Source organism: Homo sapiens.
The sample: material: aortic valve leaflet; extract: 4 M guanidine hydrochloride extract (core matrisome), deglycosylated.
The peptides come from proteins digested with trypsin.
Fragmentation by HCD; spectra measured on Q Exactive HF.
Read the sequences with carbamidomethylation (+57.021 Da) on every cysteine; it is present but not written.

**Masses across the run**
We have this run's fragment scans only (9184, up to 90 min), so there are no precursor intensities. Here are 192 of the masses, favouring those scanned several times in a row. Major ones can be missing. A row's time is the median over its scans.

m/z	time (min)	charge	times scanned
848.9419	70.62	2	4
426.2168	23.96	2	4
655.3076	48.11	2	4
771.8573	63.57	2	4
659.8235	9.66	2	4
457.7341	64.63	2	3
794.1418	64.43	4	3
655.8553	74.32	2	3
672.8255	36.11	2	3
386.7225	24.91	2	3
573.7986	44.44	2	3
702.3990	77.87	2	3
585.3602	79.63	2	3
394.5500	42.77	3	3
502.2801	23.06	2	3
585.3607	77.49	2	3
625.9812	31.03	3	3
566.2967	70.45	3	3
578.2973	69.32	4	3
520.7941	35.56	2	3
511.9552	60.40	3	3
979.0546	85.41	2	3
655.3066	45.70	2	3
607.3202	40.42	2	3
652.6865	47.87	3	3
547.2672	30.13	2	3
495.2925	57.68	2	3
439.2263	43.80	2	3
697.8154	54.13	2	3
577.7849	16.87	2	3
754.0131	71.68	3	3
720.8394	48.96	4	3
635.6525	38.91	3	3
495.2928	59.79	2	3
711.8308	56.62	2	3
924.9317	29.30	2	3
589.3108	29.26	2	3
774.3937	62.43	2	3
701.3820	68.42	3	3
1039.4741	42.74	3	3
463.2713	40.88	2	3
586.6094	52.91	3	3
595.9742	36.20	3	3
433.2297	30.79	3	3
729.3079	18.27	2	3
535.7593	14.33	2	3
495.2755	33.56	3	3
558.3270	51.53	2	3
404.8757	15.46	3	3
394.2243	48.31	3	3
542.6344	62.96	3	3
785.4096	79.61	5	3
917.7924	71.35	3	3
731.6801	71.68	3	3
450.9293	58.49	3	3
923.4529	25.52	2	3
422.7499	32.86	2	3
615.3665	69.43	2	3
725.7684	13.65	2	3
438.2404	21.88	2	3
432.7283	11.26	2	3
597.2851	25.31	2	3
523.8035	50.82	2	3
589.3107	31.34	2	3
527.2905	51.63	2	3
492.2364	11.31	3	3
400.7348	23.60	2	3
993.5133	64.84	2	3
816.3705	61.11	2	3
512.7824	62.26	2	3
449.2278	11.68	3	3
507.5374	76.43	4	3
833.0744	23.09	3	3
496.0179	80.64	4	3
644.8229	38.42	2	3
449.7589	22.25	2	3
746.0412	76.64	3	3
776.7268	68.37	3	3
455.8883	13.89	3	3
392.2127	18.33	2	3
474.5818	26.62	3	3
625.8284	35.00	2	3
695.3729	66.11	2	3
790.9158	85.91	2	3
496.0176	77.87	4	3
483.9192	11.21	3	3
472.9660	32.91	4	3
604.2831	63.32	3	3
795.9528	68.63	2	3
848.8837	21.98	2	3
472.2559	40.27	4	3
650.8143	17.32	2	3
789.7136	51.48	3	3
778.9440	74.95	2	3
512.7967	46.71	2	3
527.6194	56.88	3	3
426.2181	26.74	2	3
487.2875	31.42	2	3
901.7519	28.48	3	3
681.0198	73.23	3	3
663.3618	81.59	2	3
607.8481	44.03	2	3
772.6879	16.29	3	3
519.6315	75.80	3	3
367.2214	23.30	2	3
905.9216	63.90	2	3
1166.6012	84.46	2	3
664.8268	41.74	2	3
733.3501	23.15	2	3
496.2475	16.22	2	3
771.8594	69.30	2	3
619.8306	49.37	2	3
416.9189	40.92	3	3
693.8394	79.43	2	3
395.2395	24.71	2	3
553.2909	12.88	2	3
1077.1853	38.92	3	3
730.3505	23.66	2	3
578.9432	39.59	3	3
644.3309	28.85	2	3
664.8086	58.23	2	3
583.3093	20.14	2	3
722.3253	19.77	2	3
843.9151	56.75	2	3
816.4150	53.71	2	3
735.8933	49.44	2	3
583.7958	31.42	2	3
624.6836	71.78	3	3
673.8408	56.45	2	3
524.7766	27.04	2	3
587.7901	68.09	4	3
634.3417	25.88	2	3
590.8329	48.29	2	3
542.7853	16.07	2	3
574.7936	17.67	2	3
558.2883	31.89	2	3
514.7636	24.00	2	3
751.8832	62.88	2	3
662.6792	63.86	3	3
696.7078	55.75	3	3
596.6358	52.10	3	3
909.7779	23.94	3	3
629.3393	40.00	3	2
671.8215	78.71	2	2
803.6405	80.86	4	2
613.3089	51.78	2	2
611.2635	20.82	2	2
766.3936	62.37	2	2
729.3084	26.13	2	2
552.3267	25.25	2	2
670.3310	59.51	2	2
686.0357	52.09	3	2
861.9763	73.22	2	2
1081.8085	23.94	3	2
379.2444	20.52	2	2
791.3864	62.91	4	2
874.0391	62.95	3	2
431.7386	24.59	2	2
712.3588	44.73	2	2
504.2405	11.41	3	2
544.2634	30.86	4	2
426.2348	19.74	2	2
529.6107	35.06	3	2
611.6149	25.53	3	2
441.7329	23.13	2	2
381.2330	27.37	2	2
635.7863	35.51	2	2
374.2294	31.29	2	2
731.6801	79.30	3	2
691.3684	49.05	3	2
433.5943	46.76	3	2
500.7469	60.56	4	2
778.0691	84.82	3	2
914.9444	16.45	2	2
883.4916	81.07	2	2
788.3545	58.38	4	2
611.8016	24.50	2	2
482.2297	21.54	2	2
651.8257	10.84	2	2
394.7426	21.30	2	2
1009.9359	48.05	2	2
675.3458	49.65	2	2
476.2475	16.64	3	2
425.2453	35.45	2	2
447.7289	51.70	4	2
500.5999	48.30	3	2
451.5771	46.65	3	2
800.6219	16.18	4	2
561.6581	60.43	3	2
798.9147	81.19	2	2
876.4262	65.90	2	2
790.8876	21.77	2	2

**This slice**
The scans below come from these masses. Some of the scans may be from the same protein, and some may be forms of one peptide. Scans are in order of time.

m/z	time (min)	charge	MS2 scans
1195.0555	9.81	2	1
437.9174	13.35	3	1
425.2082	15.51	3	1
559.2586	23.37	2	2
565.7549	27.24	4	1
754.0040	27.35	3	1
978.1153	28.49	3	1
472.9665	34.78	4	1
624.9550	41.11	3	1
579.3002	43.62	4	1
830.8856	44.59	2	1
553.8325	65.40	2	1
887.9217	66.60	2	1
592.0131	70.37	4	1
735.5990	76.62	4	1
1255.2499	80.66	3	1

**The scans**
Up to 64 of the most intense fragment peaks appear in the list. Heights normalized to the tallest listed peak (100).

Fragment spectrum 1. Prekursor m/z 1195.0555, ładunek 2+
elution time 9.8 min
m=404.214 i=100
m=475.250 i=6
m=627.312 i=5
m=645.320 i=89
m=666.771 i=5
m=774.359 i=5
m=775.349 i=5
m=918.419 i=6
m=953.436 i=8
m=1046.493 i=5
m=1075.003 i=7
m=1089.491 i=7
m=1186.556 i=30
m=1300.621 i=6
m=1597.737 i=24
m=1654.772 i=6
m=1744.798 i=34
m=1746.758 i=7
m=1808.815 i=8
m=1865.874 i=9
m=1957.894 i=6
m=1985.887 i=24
Peptide matches: {"GPSGPQGPGGP(ox)P(ox)GPKGNSGEP(ox)GAP(ox)GSK": "15%", "GPSGPQGPGGPP(ox)GP(ox)KGNSGEP(ox)GAP(ox)GSK": "15%", "GPSGPQGP(ox)GGPP(ox)GPKGNSGEP(ox)GAP(ox)GSK": "5%", "something else": "65%"}
Localization is not certain.
What each peak is under the best match: y4 404.21; y5 475.25; y7 645.32; y8 774.36; y10 918.42; y12 1089.49; y17 1597.74; y18 1654.77; y20 1808.82; y21 1865.87; b15 1300.62; b20 1744.80; b23 1985.89; y7-H2O 627.31; b10-NH3 775.35; a23 1957.89; parent-NH3++ 1186.56

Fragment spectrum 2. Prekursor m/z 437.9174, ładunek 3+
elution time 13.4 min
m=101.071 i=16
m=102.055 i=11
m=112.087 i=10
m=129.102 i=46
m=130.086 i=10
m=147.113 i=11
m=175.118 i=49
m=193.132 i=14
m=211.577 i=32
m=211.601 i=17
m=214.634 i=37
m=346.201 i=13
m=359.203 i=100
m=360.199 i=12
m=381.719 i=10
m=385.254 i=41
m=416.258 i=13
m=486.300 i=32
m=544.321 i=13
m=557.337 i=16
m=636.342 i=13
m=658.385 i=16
Peptide matches: {"RTTPPTTATPIR": "99%"}
What each peak is: y1 175.12; y3 385.25; y3++ 193.13; y4 486.30; y5 557.34; y6 658.39; b3 359.20; b6-H2O 636.34; immonium R-NH3 112.09

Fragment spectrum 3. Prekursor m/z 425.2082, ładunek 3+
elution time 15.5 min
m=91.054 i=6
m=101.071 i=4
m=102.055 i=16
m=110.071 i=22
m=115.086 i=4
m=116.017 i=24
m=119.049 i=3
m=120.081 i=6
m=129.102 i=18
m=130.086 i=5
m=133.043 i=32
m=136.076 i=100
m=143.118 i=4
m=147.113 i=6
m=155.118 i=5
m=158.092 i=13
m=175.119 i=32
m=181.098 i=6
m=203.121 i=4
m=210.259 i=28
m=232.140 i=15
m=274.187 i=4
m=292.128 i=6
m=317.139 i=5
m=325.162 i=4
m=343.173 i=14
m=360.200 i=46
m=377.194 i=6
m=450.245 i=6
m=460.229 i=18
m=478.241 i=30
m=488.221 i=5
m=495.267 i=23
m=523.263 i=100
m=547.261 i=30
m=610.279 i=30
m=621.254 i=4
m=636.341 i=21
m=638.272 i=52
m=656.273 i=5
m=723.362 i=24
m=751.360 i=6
Peptide matches: {"RYGTCIYQGR": "99%"}
What each peak is: y1 175.12; y2 232.14; y3 360.20; y4 523.26; y5 636.34; b3 377.19; b4 478.24; b5 638.27; b6 751.36; y1-NH3 158.09; y3-NH3 343.17; b4-H2O 460.23; a4 450.25; a5 610.28; a6 723.36; internal YQ 292.13; immonium Q 101.07; immonium C(cam) 133.04; immonium Y 136.08

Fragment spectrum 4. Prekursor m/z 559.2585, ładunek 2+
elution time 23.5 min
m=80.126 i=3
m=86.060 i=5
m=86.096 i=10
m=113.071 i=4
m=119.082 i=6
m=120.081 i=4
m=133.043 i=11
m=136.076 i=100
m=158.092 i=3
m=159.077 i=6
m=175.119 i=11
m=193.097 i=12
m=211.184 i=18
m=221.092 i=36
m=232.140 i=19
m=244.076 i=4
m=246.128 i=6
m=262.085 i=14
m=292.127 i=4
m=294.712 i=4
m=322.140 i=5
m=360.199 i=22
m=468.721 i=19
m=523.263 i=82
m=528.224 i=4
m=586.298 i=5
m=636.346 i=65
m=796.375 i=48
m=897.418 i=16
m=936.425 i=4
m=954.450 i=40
Against scan 3, the neutral mass is about 156.10 Da lighter. Shared peaks include that scan's y1, y2, y3, y4 and y5. Moved by the same mass: that scan's b3 to 221.09 (b2 here), b4 to 322.14 (b3 here).
Peptide matches: {"YGTCIYQGR": "99%"}
What each peak is: y1 175.12; y2 232.14; y3 360.20; y4 523.26; y5 636.35; y6 796.38; y7 897.42; y8 954.45; b2 221.09; b3 322.14; y1-NH3 158.09; y8-H2O++ 468.72; a2 193.10; internal GT 159.08; internal TC-H2O 244.08; internal TC 262.09; internal YQ 292.13; immonium L/I 86.10; immonium C(cam) 133.04; immonium Y 136.08

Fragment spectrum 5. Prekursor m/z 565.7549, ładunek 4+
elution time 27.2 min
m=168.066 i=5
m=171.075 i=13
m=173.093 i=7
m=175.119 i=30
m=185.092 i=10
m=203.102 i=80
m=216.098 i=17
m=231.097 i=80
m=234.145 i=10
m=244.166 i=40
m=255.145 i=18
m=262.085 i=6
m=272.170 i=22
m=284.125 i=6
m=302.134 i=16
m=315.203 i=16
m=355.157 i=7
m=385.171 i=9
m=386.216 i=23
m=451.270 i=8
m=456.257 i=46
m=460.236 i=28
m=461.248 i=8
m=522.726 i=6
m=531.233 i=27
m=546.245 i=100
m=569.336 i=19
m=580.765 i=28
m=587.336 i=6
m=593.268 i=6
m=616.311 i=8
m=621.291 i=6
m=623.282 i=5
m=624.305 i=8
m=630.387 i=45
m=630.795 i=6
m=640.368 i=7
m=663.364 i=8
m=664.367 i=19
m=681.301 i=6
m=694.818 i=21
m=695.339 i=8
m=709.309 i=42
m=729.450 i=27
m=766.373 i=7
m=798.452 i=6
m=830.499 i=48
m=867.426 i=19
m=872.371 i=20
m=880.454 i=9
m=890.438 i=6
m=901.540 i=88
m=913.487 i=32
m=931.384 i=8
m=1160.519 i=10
Peptide matches: {"TKEEYGHSEVVEYYCNPR": "90%"}
What each peak is: y1 175.12; y2 272.17; y3 386.22; y4 546.25; y5 709.31; y5++ 355.16; y6 872.37; b9++ 531.23; b10 1160.52; b10++ 580.77; b12++ 694.82; y2-NH3 255.15; b11-H2O++ 621.29

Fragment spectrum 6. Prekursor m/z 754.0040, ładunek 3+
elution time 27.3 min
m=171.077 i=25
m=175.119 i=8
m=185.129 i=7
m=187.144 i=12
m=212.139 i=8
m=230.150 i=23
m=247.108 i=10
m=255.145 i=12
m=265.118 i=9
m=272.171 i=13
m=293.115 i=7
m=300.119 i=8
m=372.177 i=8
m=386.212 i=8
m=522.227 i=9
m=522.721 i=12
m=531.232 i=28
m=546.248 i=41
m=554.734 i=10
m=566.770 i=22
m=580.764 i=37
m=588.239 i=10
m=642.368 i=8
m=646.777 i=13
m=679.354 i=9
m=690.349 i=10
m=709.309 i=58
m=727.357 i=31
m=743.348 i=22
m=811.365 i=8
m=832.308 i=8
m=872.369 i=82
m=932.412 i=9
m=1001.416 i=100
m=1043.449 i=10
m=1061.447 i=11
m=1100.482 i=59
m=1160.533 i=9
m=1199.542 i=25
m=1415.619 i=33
The same neutral mass as scan 5, in a different charge state and at about the same time. Shared peaks include scan 5's b10, b10++, y1, y2, y3, y4, y5 and y6.
Peptide matches: {"TKEEYGHSEVVEYYCNPR": "99%"}
What each peak is: y1 175.12; y2 272.17; y3 386.21; y4 546.25; y5 709.31; y6 872.37; y7 1001.42; y8 1100.48; y9 1199.54; y11 1415.62; b2 230.15; b8 932.41; b9 1061.45; b9++ 531.23; b10 1160.53; b10++ 580.76; b17++ 1043.45; y2-NH3 255.15; y4-NH3++ 265.12; b2-H2O 212.14; b9-H2O++ 522.23; b9-NH3++ 522.72; internal EY 293.12

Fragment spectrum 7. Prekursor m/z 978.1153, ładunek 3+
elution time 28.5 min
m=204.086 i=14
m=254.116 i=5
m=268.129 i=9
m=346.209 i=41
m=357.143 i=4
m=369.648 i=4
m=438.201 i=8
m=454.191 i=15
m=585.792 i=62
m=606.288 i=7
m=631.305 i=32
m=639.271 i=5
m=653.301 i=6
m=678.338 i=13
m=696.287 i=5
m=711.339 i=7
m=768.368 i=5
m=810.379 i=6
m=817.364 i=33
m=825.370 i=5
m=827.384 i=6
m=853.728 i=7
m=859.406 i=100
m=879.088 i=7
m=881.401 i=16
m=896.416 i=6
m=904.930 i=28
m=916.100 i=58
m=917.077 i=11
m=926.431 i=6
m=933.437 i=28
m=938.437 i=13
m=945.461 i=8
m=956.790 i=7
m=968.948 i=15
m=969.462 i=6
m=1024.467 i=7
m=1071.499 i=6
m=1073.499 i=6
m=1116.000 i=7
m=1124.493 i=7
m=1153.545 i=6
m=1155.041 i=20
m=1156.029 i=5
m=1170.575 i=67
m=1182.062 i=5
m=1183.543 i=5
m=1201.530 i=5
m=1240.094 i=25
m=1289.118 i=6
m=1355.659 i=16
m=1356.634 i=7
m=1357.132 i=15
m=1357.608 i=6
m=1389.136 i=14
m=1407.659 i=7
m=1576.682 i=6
Peptide matches: {"GEP(ox)GPP(ox)GPAGFAGPP(ox)GADGQPGAKGEP(ox)GDAGAK": "35%", "something else": "65%"}
What each peak is: y4 346.21; y7 631.31; y9 817.36; y10 945.46; y13 1170.58; y13++ 585.79; y15 1355.66; y15++ 678.34; y20++ 904.93; y21++ 933.44; y22++ 968.95; y26++ 1155.04; y27++ 1183.54; y28++ 1240.09; y31+++ 916.10; b4 357.14; b5 454.19; b13 1124.49; y13-NH3 1153.55; y20-NH3++ 896.42; internal P(ox)GP 268.13; internal P(ox)GPP(ox)G 438.20

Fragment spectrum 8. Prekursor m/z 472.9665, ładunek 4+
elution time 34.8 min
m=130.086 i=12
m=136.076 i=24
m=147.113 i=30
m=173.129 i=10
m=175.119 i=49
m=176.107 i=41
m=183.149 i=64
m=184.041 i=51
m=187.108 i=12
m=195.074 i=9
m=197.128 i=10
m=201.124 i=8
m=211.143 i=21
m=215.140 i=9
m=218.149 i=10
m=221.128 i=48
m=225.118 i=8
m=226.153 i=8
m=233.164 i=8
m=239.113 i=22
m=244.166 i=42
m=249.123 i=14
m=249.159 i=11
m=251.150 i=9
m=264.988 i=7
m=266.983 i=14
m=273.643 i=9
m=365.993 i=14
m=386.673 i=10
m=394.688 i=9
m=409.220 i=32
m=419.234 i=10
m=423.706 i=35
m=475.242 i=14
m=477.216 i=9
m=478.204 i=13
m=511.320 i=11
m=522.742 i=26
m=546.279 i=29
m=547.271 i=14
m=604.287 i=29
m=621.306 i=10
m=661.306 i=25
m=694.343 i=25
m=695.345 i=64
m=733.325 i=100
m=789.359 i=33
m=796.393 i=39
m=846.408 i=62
Peptide matches: {"QQTHMLDVM(ox)QDHFSR": "65%", "QQTHM(ox)LDVMQDHFSR": "20%"}
Localization is not certain.
What each peak is under the best match: y1 175.12; y3 409.22; y4 546.28; y4++ 273.64; y5 661.31; y6 789.36; y6-NH3++ 386.67; b2-H2O 239.11; b4-H2O 477.22; b4-NH3 478.20

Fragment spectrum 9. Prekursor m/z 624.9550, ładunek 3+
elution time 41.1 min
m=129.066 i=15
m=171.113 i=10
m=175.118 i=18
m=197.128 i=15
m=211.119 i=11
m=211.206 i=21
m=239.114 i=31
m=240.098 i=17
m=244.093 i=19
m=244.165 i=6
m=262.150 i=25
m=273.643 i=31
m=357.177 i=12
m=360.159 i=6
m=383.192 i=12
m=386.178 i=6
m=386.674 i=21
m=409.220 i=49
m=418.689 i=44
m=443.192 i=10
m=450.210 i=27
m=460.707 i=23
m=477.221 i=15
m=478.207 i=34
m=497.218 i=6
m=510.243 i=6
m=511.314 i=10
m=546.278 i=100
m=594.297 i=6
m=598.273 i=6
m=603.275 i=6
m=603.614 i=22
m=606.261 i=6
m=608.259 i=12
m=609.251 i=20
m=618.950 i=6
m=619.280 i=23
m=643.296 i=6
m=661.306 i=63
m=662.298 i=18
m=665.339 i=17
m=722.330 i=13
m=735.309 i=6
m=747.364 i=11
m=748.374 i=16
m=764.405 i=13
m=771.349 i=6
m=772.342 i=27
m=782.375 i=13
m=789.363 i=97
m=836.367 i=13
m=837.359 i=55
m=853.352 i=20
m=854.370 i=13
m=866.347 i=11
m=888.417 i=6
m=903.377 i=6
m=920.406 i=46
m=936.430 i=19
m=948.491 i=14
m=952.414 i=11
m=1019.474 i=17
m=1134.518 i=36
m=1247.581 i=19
Peptide matches: {"QQTHMLDVMQDHFSR": "99%"}
What each peak is: y1 175.12; y2 262.15; y3 409.22; y4 546.28; y4++ 273.64; y5 661.31; y6 789.36; y7 920.41; y7++ 460.71; y8 1019.47; y8++ 510.24; y10 1247.58; y5-H2O 643.30; y6-H2O 771.35; y6-NH3 772.34; y6-H2O++ 386.18; y6-NH3++ 386.67; y7-NH3 903.38; b2-H2O 239.11; b2-NH3 240.10; b4-NH3 478.21; b5-H2O 608.26; b5-NH3 609.25; b6-NH3 722.33; b7-H2O 836.37; b7-NH3 837.36; b7-H2O++ 418.69; b8-NH3 936.43; b10-NH3++ 598.27; parent-H2O+++ 618.95; parent-NH3+++ 619.28; internal QD 244.09; internal MLD 360.16; internal HMLD 497.22

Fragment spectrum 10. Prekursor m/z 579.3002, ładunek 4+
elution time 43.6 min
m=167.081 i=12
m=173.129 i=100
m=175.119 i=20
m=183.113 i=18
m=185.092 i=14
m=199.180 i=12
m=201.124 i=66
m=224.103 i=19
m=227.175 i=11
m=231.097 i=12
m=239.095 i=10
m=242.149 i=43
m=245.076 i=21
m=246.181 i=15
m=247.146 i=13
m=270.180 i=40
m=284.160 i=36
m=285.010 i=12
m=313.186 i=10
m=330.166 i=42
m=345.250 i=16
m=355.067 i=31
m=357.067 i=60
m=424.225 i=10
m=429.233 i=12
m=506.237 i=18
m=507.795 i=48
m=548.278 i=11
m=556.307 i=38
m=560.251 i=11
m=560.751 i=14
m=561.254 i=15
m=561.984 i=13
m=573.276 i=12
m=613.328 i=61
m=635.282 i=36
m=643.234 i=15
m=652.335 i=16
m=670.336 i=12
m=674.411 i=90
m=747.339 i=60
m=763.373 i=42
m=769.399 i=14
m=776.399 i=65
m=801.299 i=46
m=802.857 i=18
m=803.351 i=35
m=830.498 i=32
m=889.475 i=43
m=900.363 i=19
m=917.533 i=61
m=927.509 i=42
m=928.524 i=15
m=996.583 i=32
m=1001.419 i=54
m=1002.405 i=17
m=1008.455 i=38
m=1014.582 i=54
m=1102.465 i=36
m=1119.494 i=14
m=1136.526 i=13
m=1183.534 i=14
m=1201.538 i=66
Peptide matches: {"VTTVASHTSDSDVPSGVTEVVVK": "90%"}
What each peak is: y2 246.18; y3 345.25; y3++ 173.13; y6 674.41; y8 830.50; y9 917.53; y10 1014.58; y10++ 507.80; b2 201.12; b12 1201.54; y10-H2O 996.58; b2-H2O 183.11; b3-H2O 284.16; b12-H2O 1183.53; internal VTE 330.17; internal VTEV 429.23

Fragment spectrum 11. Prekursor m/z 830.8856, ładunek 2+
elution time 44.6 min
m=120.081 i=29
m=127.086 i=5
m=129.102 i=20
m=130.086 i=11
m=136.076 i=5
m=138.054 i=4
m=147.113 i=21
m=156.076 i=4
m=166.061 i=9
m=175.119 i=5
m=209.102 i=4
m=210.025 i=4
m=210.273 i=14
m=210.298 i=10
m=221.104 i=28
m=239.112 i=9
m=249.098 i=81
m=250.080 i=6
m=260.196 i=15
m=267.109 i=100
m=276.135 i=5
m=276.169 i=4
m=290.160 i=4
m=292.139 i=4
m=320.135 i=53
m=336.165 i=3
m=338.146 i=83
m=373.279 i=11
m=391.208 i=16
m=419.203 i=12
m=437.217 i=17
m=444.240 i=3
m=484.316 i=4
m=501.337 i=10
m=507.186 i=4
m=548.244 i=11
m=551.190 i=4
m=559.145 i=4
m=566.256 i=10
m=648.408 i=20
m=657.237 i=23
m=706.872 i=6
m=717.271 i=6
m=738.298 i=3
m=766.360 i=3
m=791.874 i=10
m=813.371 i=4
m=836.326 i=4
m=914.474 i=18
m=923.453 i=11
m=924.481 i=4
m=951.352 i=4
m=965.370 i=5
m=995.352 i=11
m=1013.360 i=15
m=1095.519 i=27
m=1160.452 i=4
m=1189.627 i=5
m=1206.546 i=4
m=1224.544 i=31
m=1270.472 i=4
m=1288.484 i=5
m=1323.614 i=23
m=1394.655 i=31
Peptide matches: {"EHAVEGDCDFQLLK": "99%"}
What each peak is: y1 147.11; y2 260.20; y3 373.28; y4 501.34; y5 648.41; y7 923.45; y9 1095.52; y10 1224.54; y11 1323.61; y12 1394.66; y13++ 766.36; b2 267.11; b3 338.15; b4 437.22; b5 566.26; b7 738.30; b9 1013.36; b9++ 507.19; b11 1288.48; y1-H2O 129.10; y1-NH3 130.09; y4-NH3 484.32; y10-H2O 1206.55; b2-H2O 249.10; b3-H2O 320.14; b4-H2O 419.20; b5-H2O 548.24; b9-H2O 995.35; b11-H2O 1270.47; a2 239.11; internal HA 209.10; internal FQ 276.14; internal CDFQ 551.19; immonium F 120.08

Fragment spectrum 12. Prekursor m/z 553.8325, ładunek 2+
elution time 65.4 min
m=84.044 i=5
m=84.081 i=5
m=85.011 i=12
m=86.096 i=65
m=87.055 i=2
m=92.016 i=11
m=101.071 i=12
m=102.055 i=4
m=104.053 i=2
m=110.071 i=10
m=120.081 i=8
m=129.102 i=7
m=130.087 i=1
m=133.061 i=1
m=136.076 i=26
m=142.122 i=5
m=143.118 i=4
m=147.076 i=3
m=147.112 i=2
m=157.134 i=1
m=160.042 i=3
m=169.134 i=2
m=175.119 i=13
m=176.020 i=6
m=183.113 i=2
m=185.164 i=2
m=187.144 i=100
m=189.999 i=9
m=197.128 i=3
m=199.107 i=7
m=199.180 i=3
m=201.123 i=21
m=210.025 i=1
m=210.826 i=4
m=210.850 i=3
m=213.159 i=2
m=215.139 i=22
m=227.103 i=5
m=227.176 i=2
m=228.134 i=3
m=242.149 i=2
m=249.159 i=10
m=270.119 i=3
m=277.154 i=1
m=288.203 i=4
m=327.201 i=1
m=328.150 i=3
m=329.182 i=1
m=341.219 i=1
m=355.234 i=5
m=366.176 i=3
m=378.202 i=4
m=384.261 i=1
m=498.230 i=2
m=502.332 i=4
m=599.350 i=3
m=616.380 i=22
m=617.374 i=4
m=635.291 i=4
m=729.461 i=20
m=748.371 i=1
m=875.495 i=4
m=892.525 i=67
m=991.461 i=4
Peptide matches: {"TIYLNTLLR": "99%"}
What each peak is: y1 175.12; y2 288.20; y4 502.33; y5 616.38; y6 729.46; y7 892.53; b2 215.14; b3 378.20; y3-NH3 384.26; y5-NH3 599.35; y7-NH3 875.50; b2-H2O 197.13; a2 187.14; internal LL-CO 199.18; internal LL 227.18; internal LN 228.13; internal IY-CO 249.16; internal IY 277.15; internal LNT 329.18; immonium L/I 86.10; immonium N 87.06; immonium Y 136.08

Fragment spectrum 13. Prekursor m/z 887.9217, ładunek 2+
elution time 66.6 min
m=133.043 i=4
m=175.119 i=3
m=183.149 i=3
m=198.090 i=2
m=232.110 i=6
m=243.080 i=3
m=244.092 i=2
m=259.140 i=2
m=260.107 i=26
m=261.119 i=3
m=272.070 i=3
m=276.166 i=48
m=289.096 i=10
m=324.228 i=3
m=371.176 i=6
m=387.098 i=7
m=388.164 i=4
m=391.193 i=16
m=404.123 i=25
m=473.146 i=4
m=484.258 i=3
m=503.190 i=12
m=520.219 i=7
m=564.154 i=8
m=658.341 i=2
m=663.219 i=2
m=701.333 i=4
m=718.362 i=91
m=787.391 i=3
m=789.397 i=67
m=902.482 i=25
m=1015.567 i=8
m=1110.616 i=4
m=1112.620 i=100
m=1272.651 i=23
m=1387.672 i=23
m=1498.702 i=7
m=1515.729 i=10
Peptide matches: {"VCQDCPLLAPLN(deam)DTR via the M+2 peak": "90%"}
What each peak is: y1 175.12; y2 276.17; y3 391.19; y7 787.39; y10 1110.62; b2 260.11; b3 388.16; b4 503.19; b5 663.22; y2-NH3 259.14; a2 232.11; internal PLL 324.23; internal CPL 371.18; internal CQD 404.12; internal CPLL 484.26; internal CQDC 564.15; immonium C(cam) 133.04

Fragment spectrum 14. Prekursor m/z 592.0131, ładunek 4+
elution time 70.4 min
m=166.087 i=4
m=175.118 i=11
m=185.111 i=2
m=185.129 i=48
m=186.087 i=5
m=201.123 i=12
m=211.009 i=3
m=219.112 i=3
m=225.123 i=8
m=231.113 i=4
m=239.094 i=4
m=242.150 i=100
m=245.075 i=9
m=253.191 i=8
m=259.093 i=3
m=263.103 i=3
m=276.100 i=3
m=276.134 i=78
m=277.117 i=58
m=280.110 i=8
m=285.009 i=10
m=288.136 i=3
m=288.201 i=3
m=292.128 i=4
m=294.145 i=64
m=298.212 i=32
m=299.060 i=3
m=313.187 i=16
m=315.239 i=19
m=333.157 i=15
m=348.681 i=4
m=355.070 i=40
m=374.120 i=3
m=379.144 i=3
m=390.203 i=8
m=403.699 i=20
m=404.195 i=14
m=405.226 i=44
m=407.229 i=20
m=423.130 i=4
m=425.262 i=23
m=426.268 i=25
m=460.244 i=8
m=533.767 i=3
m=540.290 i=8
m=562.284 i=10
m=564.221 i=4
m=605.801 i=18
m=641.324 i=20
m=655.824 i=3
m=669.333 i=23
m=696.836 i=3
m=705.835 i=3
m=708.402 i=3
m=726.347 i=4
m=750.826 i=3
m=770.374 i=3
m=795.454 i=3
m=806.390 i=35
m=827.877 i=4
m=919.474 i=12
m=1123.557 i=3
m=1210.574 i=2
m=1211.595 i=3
Peptide matches: {"NAFACFDEEASGFIHEDHLR": "99%"}
What each peak is: y1 175.12; y2 288.20; y3 425.26; y4 540.29; y5 669.33; y6 806.39; y6++ 403.70; y7 919.47; y7++ 460.24; y8++ 533.77; y9 1123.56; y9++ 562.28; y10++ 605.80; y11++ 641.32; y12++ 705.84; y13++ 770.37; y14++ 827.88; b2 186.09; b3 333.16; b4 404.20; b5 564.22; y12-H2O++ 696.84; internal SGF 292.13; internal DEE 374.12; internal FAC 379.14; internal CFD 423.13

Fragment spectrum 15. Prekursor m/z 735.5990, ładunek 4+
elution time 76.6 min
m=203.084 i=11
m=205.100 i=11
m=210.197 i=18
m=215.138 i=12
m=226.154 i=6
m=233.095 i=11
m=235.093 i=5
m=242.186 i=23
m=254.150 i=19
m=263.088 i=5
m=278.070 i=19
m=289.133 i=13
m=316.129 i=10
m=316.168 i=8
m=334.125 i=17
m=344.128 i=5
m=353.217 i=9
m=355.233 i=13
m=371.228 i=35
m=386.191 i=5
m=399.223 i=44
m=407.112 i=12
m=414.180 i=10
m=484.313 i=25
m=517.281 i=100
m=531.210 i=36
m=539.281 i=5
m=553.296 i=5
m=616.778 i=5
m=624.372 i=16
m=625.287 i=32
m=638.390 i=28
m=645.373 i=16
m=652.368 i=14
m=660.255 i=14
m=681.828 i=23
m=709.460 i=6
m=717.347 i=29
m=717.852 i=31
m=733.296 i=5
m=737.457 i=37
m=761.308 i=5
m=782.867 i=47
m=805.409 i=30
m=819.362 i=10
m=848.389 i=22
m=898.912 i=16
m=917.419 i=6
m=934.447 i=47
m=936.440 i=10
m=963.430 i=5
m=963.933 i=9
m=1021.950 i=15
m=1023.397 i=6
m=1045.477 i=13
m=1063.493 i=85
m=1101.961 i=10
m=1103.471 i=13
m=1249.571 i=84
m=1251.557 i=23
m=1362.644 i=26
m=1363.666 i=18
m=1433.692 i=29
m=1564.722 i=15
Peptide matches: {"LKELPGVCN(deam)ETMMALWEECKPCLK via the M+2 peak": "80%", "LKELPGVCNETMMALWEECKPCLK via the M+3 peak": "10%"}
The 1 Da shift has two readings: isotope or deamidation.
What each peak is under the best match: y4 517.28; y5 645.37; y6 805.41; y7 934.45; y8 1063.49; y9 1249.57; y9++ 625.29; y10 1362.64; y10++ 681.83; y11 1433.69; y11++ 717.35; y12 1564.72; y12++ 782.87; y13++ 848.39; y14++ 898.91; y15++ 963.43; b2 242.19; b3 371.23; b4 484.31; b6 638.39; b7 737.46; y7-NH3 917.42; y8-H2O 1045.48; y9-NH3++ 616.78; b3-H2O 353.22; a7 709.46; internal MA 203.08; internal TM-CO 205.10; internal KP 226.15; internal TM 233.10; internal MM-CO 235.09; internal PGV 254.15; internal MM 263.09; internal CK 289.13; internal WE 316.13; internal MAL 316.17; internal MMA 334.13; internal PGVC 414.18; y11++ isotope 717.85; y15++ isotope 963.93

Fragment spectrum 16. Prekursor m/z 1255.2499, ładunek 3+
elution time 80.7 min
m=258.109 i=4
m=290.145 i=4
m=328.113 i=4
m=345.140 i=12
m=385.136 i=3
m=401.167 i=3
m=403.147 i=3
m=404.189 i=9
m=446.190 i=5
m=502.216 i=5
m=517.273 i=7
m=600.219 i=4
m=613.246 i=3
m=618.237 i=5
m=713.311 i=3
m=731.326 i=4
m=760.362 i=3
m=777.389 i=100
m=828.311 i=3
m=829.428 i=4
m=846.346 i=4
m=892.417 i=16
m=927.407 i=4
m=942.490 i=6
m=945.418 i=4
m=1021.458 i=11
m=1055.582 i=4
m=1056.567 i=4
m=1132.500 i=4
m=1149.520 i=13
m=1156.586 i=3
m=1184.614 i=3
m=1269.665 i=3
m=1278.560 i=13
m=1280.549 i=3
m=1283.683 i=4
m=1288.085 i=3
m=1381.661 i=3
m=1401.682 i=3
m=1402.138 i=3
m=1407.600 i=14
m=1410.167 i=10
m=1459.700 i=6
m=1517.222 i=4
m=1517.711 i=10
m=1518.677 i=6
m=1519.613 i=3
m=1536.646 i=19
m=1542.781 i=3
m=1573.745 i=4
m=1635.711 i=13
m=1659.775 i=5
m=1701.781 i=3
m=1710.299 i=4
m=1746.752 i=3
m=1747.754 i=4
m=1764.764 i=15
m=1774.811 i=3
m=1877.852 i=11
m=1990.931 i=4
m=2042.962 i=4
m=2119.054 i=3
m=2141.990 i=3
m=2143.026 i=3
Peptide matches: {"SQETGDLDVGGLQETDKIIEVEEEQEDPYLNDR": "99%"}
What each peak is: y2 290.15; y3 404.19; y4 517.27; y6 777.39; y7 892.42; y8 1021.46; y9 1149.52; y10 1278.56; y11 1407.60; y12 1536.65; y13 1635.71; y14 1764.76; y15 1877.85; y16 1990.93; y23++ 1381.66; y24++ 1410.17; y25++ 1459.70; y26++ 1517.22; y27++ 1573.75; y29++ 1659.78; y30++ 1710.30; y31++ 1774.81; b3 345.14; b4 446.19; b6 618.24; b7 731.33; b8 846.35; b9 945.42; y6-NH3 760.36; y9-NH3 1132.50; y12-NH3 1519.61; y14-H2O 1746.75; y14-NH3 1747.75; y21-NH3++ 1288.09; y30-NH3++ 1701.78; b3-NH3 328.11; b6-H2O 600.22; b7-H2O 713.31; b9-H2O 927.41; internal QE 258.11; internal GDLD 401.17; internal ETGD 403.15; y26++ isotope 1517.71

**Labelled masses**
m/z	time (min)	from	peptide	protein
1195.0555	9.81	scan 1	GPSGPQGPGGP(ox)P(ox)GPKGNSGEP(ox)GAP(ox)GSK (only a guess)	COL1A1, if the peptide is right
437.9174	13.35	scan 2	RTTPPTTATPIR	FN1
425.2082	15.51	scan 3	RYGTCIYQGR	DEFA3 (or a close relative)
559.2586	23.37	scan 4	YGTCIYQGR	DEFA3 (or a close relative)
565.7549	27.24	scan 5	TKEEYGHSEVVEYYCNPR	CFH
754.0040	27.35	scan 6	TKEEYGHSEVVEYYCNPR	CFH
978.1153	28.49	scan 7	GEP(ox)GPP(ox)GPAGFAGPP(ox)GADGQPGAKGEP(ox)GDAGAK (only a guess)	COL1A1, if the peptide is right
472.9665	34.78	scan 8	QQTHMLDVM(ox)QDHFSR (site uncertain)	CLU
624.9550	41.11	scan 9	QQTHMLDVMQDHFSR	CLU
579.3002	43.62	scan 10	VTTVASHTSDSDVPSGVTEVVVK	CLU
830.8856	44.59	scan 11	EHAVEGDCDFQLLK	AHSG
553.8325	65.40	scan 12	TIYLNTLLR	CTSF
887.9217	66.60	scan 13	VCQDCPLLAPLN(deam)DTR via the M+2 peak	AHSG
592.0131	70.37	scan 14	NAFACFDEEASGFIHEDHLR	MYL9
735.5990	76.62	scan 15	LKELPGVCN(deam)ETMMALWEECKPCLK via the M+2 peak (uncertain)	CLU
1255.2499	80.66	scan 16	SQETGDLDVGGLQETDKIIEVEEEQEDPYLNDR	FBLN1

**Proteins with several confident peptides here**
- Scans 3 and 4: 2 peptides of Neutrophil defensin 3 (DEFA3, P59666). These scans cover residues 79-88 of its 94 residues. Each could also come from a close relative.
- Scans 8, 9, 10 and 15: 3 peptides of Clusterin (CLU, P10909). These scans cover residues 95-118, 168-182 and 386-408 of its 449 residues.
- Scans 11 and 13: 2 peptides of Alpha-2-HS-glycoprotein (AHSG, P02765). These scans cover residues 107-120 and 145-159 of its 367 residues.